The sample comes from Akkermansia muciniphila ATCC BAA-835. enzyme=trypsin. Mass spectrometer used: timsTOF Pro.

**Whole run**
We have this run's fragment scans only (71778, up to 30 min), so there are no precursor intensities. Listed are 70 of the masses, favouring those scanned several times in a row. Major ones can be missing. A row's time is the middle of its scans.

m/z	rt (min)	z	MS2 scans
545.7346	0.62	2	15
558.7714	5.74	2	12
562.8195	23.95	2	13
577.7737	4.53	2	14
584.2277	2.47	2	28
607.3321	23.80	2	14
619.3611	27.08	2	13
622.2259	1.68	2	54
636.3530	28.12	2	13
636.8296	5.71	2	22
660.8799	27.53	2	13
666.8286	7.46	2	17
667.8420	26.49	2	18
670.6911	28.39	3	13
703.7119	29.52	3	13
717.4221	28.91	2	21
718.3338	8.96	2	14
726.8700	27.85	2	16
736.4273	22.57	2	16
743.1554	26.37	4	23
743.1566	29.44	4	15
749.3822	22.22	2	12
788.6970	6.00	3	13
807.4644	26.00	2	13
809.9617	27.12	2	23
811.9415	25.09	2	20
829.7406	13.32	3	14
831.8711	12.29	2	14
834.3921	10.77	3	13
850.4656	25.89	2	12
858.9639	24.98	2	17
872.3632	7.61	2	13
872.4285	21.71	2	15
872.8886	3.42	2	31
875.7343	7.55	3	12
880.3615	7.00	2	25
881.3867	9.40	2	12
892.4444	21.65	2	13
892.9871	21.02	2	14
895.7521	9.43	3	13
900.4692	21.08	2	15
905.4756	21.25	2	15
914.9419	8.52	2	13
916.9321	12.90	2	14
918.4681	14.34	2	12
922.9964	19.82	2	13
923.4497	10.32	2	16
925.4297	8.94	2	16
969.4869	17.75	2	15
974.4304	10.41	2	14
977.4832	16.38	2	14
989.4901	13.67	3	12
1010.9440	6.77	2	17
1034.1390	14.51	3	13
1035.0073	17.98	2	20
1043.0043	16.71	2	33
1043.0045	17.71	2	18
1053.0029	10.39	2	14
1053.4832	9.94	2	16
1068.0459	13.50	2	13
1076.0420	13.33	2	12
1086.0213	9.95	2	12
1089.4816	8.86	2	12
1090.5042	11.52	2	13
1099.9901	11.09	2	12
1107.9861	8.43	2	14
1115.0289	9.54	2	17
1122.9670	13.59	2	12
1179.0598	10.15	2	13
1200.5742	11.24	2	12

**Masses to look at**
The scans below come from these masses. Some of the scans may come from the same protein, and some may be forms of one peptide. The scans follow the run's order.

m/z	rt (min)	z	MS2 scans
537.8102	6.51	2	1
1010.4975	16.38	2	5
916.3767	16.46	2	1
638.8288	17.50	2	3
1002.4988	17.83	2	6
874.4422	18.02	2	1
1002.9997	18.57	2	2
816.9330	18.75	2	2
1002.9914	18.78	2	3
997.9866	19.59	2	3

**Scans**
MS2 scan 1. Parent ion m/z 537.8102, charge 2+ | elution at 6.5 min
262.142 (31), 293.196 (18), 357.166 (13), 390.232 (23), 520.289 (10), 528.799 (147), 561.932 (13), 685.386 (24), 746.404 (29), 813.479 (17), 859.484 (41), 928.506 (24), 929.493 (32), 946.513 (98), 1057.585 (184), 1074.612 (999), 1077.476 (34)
Candidate: KSLNEIKDK
How sure: 99%
Labelled peaks: y2 at 262.14; y3 at 390.23; y6 at 746.40; y7 at 859.48; y8 at 946.51; b6 at 685.39; b7 at 813.48; b8 at 928.51; y8-NH3 at 929.49; prec-H2O 2+ at 528.80; prec at 1074.61

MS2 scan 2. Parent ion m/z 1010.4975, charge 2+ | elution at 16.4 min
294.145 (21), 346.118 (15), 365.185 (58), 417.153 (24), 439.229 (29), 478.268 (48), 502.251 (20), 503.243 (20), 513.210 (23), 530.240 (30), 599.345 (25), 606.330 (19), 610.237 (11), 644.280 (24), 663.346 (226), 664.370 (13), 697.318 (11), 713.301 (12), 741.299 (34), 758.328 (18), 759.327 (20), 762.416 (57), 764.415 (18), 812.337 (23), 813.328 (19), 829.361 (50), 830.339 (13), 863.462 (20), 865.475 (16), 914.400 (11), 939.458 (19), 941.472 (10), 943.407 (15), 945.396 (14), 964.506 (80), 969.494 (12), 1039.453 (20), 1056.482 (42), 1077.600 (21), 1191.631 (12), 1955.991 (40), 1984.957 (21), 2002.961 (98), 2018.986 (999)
Candidate: AANC[Carbamidomethyl]LNNANITTVGQLAM[Oxidation]K
How sure: 99%
Labelled peaks: y2 at 294.15; y3 at 365.19; y4 at 478.27; y5 at 606.33; y6 at 663.35; y7 at 762.42; y8 at 863.46; y9 at 964.51; y10 at 1077.60; y11 at 1191.63; y17 2+ at 939.46; b4 at 417.15; b5 at 530.24; b6 at 644.28; b7 at 758.33; b8 at 829.36; b9 at 943.41; b10 at 1056.48; y6-CH4SO at 599.35; b5-NH3 at 513.21; b7-NH3 at 741.30; b8-NH3 at 812.34; b10-NH3 at 1039.45; int(ANC[Carbamidomethyl]) at 346.12

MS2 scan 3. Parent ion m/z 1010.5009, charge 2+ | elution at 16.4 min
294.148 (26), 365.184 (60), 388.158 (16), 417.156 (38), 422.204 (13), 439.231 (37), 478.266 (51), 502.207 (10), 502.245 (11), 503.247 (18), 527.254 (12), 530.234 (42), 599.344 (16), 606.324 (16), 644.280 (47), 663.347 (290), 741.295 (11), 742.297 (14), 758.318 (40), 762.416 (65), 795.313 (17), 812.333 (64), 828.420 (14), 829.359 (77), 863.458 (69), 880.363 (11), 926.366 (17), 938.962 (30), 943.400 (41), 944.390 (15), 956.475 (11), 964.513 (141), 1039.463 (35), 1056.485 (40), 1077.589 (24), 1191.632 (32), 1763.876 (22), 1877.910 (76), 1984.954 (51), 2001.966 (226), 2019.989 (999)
Same precursor as scan 2 and at about the same time. Recurring here: scan 2's y4, y5, y6, y7, y8, y9, y10 and y11.
Candidate: AANC[Carbamidomethyl]LNNANITTVGQLAM[Oxidation]K
How sure: 99%
Labelled peaks: y2 at 294.15; y3 at 365.18; y4 at 478.27; y5 at 606.32; y6 at 663.35; y7 at 762.42; y8 at 863.46; y9 at 964.51; y10 at 1077.59; y11 at 1191.63; y16 at 1763.88; y17 at 1877.91; b4 at 417.16; b5 at 530.23; b6 at 644.28; b7 at 758.32; b8 at 829.36; b9 at 943.40; b10 at 1056.49; b7-NH3 at 741.30; b8-NH3 at 812.33; b9-NH3 at 926.37; b10-NH3 at 1039.46; a5 at 502.25; prec at 2019.99; int(NC[Carbamidomethyl]LN) at 502.21

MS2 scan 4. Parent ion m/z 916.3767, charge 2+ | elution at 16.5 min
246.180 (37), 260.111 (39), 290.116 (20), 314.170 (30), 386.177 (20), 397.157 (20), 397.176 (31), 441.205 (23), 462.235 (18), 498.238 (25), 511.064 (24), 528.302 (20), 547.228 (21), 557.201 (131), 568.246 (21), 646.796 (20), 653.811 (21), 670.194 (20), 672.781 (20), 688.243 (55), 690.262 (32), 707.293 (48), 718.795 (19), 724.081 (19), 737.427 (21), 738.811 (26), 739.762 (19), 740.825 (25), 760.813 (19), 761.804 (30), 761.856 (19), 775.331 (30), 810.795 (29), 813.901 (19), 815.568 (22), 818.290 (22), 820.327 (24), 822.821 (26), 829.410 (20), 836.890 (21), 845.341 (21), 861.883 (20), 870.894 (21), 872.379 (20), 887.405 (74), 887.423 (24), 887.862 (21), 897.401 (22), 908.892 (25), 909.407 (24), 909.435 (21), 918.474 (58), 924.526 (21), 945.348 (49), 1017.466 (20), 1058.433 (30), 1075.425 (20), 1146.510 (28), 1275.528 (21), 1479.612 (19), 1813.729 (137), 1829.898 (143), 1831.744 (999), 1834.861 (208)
Candidate: unidentified

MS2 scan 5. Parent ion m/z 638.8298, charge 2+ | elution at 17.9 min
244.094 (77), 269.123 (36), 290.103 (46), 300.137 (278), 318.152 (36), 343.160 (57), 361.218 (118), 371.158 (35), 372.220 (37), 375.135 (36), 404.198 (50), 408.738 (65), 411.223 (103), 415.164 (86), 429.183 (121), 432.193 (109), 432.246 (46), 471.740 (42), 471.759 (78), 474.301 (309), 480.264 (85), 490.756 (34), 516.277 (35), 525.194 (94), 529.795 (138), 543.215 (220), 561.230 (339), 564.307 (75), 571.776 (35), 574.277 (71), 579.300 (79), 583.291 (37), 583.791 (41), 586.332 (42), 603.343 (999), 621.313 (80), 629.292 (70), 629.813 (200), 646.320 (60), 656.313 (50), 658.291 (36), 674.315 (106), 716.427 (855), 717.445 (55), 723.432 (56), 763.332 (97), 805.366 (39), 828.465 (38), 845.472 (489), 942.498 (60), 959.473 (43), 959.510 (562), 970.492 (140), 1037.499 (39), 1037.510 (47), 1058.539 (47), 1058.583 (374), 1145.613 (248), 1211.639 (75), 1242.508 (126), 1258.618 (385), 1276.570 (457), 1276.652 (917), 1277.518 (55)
Candidate: MSVNEIELSVR
How sure: 99%
Labelled peaks: y3 at 361.22; y4 at 474.30; y5 at 603.34; y6 at 716.43; y7 at 845.47; y8 at 959.51; y8 2+ at 480.26; y9 at 1058.58; y9 2+ at 529.80; y10 at 1145.61; b3 at 318.15; b4 at 432.19; b5 at 561.23; b6 at 674.32; y8-NH3 at 942.50; y10-H2O 2+ at 564.31; b3-H2O at 300.14; b4-NH3 at 415.16; b5-H2O at 543.22; b6-H2O at 656.31; a4 at 404.20; a6 at 646.32; prec at 1276.65; int(NE) at 244.09; int(VNE) at 343.16

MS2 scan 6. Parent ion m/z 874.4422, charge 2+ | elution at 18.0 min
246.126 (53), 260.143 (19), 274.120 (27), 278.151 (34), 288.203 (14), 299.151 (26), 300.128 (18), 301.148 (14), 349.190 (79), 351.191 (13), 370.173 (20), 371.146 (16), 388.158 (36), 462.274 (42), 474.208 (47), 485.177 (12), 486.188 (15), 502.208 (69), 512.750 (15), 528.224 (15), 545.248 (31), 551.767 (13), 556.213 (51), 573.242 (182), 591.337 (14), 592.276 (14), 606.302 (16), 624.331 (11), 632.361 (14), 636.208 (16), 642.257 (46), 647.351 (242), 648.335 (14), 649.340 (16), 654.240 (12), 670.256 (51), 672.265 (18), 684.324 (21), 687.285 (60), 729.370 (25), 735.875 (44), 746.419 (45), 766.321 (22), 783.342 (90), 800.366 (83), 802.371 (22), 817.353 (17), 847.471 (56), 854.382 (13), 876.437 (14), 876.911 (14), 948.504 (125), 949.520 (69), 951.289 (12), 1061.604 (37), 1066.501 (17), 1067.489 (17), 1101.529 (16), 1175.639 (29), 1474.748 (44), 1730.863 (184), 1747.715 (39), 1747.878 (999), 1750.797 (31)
Candidate: C[Carbamidomethyl]LNNANITTVGQLAMK
How sure: 99%
Labelled peaks: y2 at 278.15; y3 at 349.19; y4 at 462.27; y6 at 647.35; y7 at 746.42; y8 at 847.47; y9 at 948.50; y10 at 1061.60; y11 at 1175.64; y14 at 1474.75; b2 at 274.12; b3 at 388.16; b4 at 502.21; b5 at 573.24; b6 at 687.29; b7 at 800.37; b10 at 1101.53; y2-H2O at 260.14; y14-NH3 2+ at 729.37; b4-NH3 at 485.18; b5-NH3 at 556.21; b6-NH3 at 670.26; b7-NH3 at 783.34; a2 at 246.13; a4 at 474.21; a5 at 545.25; prec at 1747.88; int(NNA) at 300.13

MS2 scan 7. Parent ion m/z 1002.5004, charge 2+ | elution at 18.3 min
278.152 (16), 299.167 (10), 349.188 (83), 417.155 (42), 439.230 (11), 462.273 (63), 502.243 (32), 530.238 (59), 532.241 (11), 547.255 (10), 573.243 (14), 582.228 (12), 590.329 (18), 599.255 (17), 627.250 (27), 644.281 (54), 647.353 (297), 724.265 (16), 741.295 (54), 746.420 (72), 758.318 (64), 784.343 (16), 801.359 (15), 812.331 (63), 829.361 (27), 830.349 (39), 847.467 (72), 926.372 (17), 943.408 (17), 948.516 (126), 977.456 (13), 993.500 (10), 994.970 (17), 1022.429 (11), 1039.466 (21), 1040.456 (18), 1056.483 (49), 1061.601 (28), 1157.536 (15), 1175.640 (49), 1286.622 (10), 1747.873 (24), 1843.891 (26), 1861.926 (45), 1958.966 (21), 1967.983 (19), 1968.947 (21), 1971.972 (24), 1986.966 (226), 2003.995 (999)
Relative to scan 2, this peptide measures about 15.99 Da lighter. Recurring here: scan 2's b4, b5, b6, b7, b8, b9 and b10. Moved by the same mass: scan 2's y2 to 278.15, y3 to 349.19, y4 to 462.27, y5 to 590.33, y6 to 647.35.
Candidate: AANC[Carbamidomethyl]LNNANITTVGQLAMK
How sure: 99%
Labelled peaks: y2 at 278.15; y3 at 349.19; y4 at 462.27; y5 at 590.33; y6 at 647.35; y7 at 746.42; y8 at 847.47; y9 at 948.52; y10 at 1061.60; y11 at 1175.64; y16 at 1747.87; y17 at 1861.93; b4 at 417.16; b5 at 530.24; b6 at 644.28; b7 at 758.32; b8 at 829.36; b9 at 943.41; b10 at 1056.48; b11 at 1157.54; y17-H2O at 1843.89; b6-NH3 at 627.25; b7-NH3 at 741.30; b8-NH3 at 812.33; b9-NH3 at 926.37; b10-NH3 at 1039.47; a5 at 502.24; a8 at 801.36; prec-H2O 2+ at 993.50; prec at 2004.00

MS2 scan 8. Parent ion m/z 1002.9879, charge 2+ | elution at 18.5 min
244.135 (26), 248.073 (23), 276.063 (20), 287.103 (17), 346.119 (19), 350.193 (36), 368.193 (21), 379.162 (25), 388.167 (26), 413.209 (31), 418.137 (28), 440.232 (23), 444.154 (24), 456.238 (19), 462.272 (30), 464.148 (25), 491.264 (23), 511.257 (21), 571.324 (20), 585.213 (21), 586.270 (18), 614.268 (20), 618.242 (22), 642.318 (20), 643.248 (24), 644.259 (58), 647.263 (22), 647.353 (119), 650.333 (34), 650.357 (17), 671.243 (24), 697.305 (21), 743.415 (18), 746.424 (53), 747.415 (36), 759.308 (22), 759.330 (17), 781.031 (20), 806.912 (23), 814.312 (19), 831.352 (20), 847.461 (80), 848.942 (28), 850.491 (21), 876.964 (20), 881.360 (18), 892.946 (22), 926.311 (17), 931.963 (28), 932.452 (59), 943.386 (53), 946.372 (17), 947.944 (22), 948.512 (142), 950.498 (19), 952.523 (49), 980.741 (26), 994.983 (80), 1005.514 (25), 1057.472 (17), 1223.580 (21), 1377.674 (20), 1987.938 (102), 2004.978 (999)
Compared with scan 7, this peptide measures about 0.97 Da heavier. Shared peaks include that scan's y4, y6, y7, y8 and y9. Moved by the same mass: that scan's b4 to 418.14, b7 to 759.31, b10 to 1057.47.
Candidate: AAN[Deamidated]C[Carbamidomethyl]LNNANITTVGQLAMK
How sure: 85%
Labelled peaks: y4 at 462.27; y6 at 647.35; y7 at 746.42; y8 at 847.46; y9 at 948.51; y17 2+ at 931.96; b4 at 418.14; b7 at 759.31; b10 at 1057.47; prec at 2004.98

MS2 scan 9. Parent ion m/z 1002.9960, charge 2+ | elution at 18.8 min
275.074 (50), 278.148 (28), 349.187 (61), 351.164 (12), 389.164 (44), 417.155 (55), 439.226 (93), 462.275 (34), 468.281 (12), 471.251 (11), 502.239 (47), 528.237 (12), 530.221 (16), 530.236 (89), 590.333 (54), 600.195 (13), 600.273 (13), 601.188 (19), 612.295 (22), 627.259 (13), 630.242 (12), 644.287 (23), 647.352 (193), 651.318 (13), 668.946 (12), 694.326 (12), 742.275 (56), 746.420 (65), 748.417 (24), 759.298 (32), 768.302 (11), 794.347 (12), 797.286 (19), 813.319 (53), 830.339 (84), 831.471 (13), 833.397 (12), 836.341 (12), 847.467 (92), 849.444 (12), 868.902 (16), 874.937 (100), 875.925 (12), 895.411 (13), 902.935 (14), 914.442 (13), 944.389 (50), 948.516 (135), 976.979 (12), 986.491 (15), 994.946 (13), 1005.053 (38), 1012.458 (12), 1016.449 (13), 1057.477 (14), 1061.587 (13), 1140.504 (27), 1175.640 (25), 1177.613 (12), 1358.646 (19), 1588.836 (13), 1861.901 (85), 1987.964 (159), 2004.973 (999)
Same precursor as scan 8 and at about the same time. A modification may sit on another residue here, which would move the fragments between the two sites. The peaks in common include that scan's b7, b10, y4, y6, y7, y8 and y9.
Candidate: AANC[Carbamidomethyl]LNN[Deamidated]ANITTVGQLAMK
How sure: 80%
Not ruled out: AANC[Carbamidomethyl]LN[Deamidated]NANITTVGQLAMK [20%]
The doubt is over which residue is modified.
Labelled peaks under the best match: y2 at 278.15; y3 at 349.19; y4 at 462.28; y5 at 590.33; y6 at 647.35; y7 at 746.42; y8 at 847.47; y9 at 948.52; y10 at 1061.59; y11 at 1175.64; y15 at 1588.84; y16 2+ at 874.94; b4 at 417.16; b5 at 530.24; b6 at 644.29; b7 at 759.30; b8 at 830.34; b9 at 944.39; b10 at 1057.48; b13 at 1358.65; b6-NH3 at 627.26; b7-NH3 at 742.28; b8-NH3 at 813.32; b11-H2O at 1140.50; prec at 2004.97

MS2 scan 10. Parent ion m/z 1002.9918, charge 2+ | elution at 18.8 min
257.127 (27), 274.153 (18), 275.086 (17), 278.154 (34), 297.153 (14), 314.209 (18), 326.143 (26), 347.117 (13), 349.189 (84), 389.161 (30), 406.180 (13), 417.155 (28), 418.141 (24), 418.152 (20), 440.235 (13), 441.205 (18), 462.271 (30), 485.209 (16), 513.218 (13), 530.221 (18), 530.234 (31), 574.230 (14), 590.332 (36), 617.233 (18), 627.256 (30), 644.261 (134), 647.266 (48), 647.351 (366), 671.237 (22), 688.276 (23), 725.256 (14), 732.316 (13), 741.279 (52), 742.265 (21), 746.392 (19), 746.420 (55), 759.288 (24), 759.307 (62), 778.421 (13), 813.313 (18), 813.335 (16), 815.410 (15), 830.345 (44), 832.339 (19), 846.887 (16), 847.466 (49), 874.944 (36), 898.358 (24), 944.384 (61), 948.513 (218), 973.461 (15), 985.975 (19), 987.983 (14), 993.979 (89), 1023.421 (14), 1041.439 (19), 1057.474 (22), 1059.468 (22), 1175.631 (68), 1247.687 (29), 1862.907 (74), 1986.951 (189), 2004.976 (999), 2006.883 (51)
Same precursor as scan 8 and at about the same time. A modification may sit on another residue here, which would move the fragments between the two sites. The peaks in common include scan 8's b7, b10, y4, y6, y7, y8 and y9.
Candidate: AANC[Carbamidomethyl]LN[Deamidated]NANITTVGQLAMK
How sure: 65%
Not ruled out: AANC[Carbamidomethyl]LNN[Deamidated]ANITTVGQLAMK [35%]
The doubt is over which residue is modified.
Labelled peaks under the best match: y2 at 278.15; y3 at 349.19; y4 at 462.27; y5 at 590.33; y6 at 647.35; y7 at 746.42; y8 at 847.47; y9 at 948.51; y11 at 1175.63; y16 2+ at 874.94; y17 at 1862.91; b3 at 257.13; b4 at 417.16; b5 at 530.23; b7 at 759.31; b8 at 830.35; b9 at 944.38; b10 at 1057.47; b5-NH3 at 513.22; b6-H2O at 627.26; b8-NH3 at 813.31; a4 at 389.16; prec-H2O 2+ at 993.98; prec at 2004.98

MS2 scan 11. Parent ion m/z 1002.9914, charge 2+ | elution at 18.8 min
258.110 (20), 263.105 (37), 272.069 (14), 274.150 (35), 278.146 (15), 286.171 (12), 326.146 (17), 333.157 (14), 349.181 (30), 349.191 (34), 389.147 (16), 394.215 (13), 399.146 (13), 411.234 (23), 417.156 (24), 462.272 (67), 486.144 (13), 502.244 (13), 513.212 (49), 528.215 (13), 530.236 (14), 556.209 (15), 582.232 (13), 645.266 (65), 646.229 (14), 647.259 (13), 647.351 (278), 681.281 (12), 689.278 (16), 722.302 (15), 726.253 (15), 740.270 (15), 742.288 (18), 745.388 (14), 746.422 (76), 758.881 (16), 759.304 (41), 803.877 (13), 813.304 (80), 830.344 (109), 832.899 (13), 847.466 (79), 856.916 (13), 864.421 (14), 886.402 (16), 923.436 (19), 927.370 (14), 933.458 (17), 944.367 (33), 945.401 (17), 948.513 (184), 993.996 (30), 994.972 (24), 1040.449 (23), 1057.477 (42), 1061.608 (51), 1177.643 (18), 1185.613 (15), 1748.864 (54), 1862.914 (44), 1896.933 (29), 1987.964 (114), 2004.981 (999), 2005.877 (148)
Same precursor as scan 8 and at about the same time. A modification may sit on another residue here, which would move the fragments between the two sites. The peaks in common include that scan's b7, b10, y4, y6, y7, y8 and y9.
Candidate: AANC[Carbamidomethyl]LN[Deamidated]NANITTVGQLAMK
How sure: 95%
Labelled peaks: y3 at 349.19; y4 at 462.27; y6 at 647.35; y7 at 746.42; y8 at 847.47; y9 at 948.51; y10 at 1061.61; y16 at 1748.86; y17 at 1862.91; b4 at 417.16; b5 at 530.24; b6 at 645.27; b7 at 759.30; b8 at 830.34; b10 at 1057.48; y17-NH3 2+ at 923.44; b4-H2O at 399.15; b5-NH3 at 513.21; b7-NH3 at 742.29; b8-NH3 at 813.30; b9-NH3 at 927.37; b10-NH3 at 1040.45; a5 at 502.24; prec-H2O 2+ at 994.00; prec at 2004.98; int(C[Carbamidomethyl]LN[Deamidated]) at 389.15

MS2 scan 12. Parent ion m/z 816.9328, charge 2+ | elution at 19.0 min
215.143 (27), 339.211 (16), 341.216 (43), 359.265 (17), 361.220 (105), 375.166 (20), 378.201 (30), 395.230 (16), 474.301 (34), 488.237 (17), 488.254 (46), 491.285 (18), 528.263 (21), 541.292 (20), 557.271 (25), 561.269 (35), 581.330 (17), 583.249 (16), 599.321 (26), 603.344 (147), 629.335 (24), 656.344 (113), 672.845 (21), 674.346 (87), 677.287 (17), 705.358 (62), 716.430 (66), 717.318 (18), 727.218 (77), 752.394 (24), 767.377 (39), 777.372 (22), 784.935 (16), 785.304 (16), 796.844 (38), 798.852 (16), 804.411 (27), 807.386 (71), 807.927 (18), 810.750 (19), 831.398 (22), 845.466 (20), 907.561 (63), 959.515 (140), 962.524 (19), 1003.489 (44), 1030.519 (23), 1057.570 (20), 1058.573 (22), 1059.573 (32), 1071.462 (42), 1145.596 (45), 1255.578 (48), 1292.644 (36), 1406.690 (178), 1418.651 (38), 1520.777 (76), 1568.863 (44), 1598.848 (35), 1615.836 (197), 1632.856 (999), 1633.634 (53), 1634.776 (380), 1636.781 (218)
Compared with scan 5, this peptide measures about 356.21 Da heavier. The peaks in common include scan 5's y3, y4, y5, y6, y7, y8, y9 and y10. Shifted by that mass: that scan's b3 to 674.35 (b6 here), b6 to 1030.52 (b9 here).
Candidate: LLNM[Oxidation]SVNEIELSVR
How sure: 99%
Labelled peaks: y3 at 361.22; y4 at 474.30; y5 at 603.34; y6 at 716.43; y7 at 845.47; y8 at 959.52; y9 at 1058.57; y10 at 1145.60; y11 at 1292.64; y12 at 1406.69; b3 at 341.22; b4 at 488.25; b6 at 674.35; b9 at 1030.52; b5-H2O at 557.27; b6-H2O at 656.34; prec-CH4SO 2+ at 784.94; prec-H2O 2+ at 807.93; prec at 1632.86; int(LNM[Oxidation]) at 375.17

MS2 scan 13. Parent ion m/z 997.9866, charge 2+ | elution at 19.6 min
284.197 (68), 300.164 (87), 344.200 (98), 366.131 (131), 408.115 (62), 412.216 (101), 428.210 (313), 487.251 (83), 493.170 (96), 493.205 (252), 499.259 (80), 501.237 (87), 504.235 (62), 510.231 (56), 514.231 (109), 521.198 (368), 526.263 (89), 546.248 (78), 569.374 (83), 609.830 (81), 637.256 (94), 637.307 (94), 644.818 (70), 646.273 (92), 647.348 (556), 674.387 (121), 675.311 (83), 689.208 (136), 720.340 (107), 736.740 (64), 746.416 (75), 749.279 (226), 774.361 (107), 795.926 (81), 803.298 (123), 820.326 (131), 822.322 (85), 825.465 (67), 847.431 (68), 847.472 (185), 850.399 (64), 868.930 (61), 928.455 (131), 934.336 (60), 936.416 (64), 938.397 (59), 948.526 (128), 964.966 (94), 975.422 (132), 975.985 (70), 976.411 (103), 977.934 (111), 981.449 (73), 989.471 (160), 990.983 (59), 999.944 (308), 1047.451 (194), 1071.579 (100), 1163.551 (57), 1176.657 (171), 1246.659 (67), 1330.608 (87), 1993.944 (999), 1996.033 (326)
Candidate: AANC[Trioxidation]LNNANITTVGQLAMK
How sure: 35%
Labelled peaks: y6 at 647.35; y7 at 746.42; y8 at 847.47; y9 at 948.53; y12 at 1246.66; b4 at 408.12; b5 at 521.20; b7 at 749.28; b8 at 820.33; b10 at 1047.45; b8-NH3 at 803.30; b13-H2O at 1330.61; a5 at 493.21; prec-NH3 2+ at 989.47; int(NC[Trioxidation]LN) at 493.17

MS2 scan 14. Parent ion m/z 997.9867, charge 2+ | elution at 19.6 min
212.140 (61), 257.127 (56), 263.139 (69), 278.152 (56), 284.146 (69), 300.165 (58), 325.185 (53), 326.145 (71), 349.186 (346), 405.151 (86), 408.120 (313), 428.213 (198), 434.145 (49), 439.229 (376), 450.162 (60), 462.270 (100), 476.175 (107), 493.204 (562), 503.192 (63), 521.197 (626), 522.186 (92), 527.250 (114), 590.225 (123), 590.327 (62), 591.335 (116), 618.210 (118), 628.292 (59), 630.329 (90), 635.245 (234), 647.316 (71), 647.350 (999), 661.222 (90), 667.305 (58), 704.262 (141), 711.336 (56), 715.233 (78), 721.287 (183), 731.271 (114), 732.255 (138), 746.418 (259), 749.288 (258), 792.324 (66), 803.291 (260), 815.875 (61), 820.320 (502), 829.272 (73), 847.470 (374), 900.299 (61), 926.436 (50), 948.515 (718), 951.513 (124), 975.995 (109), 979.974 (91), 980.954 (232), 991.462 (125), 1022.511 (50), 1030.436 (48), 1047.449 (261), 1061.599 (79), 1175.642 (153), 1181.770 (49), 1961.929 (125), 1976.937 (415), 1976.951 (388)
Relative to scan 7, the neutral mass is about 9.03 Da lighter. Recurring here: scan 7's y4, y5, y6, y7, y8, y9, y10 and y11. Shifted by that mass: that scan's b4 to 408.12, b6 to 635.25, b7 to 749.29, b8 to 820.32, b10 to 1047.45.
Candidate: AANC[Trioxidation]LNNANITTVGQLAMK
How sure: 90%
Labelled peaks: y2 at 278.15; y3 at 349.19; y4 at 462.27; y5 at 590.33; y6 at 647.35; y7 at 746.42; y8 at 847.47; y9 at 948.52; y10 at 1061.60; y11 at 1175.64; b3 at 257.13; b4 at 408.12; b5 at 521.20; b6 at 635.25; b7 at 749.29; b8 at 820.32; b10 at 1047.45; y6-NH3 at 630.33; b5-H2O at 503.19; b6-NH3 at 618.21; b7-H2O at 731.27; b7-NH3 at 732.26; b8-NH3 at 803.29; b10-NH3 at 1030.44; a5 at 493.20; a7 at 721.29; a8 at 792.32; int(ANC[Trioxidation]L) at 450.16

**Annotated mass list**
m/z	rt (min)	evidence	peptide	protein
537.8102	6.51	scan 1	KSLNEIKDK	rpoA
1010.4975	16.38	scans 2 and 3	AANC[Carbamidomethyl]LNNANITTVGQLAM[Oxidation]K	rpoA
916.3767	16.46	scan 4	unassigned	-
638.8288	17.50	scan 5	MSVNEIELSVR	rpoA
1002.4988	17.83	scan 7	AANC[Carbamidomethyl]LNNANITTVGQLAMK	rpoA
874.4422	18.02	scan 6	C[Carbamidomethyl]LNNANITTVGQLAMK	rpoA
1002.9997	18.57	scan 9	AANC[Carbamidomethyl]LNN[Deamidated]ANITTVGQLAMK (site uncertain)	rpoA
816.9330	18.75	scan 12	LLNM[Oxidation]SVNEIELSVR	rpoA
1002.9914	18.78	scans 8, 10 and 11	AANC[Carbamidomethyl]LN[Deamidated]NANITTVGQLAMK	rpoA
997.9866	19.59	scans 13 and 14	AANC[Trioxidation]LNNANITTVGQLAMK	rpoA

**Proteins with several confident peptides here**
- Scans 1, 2, 3, 5, 6, 7, 8, 9, 10, 11, 12 and 14: 5 peptides of DNA-directed RNA polymerase subunit alpha (rpoA, B2UL53). These scans cover residues 269-301 and 315-323 of its 374 residues. Scan 13 may belong here too.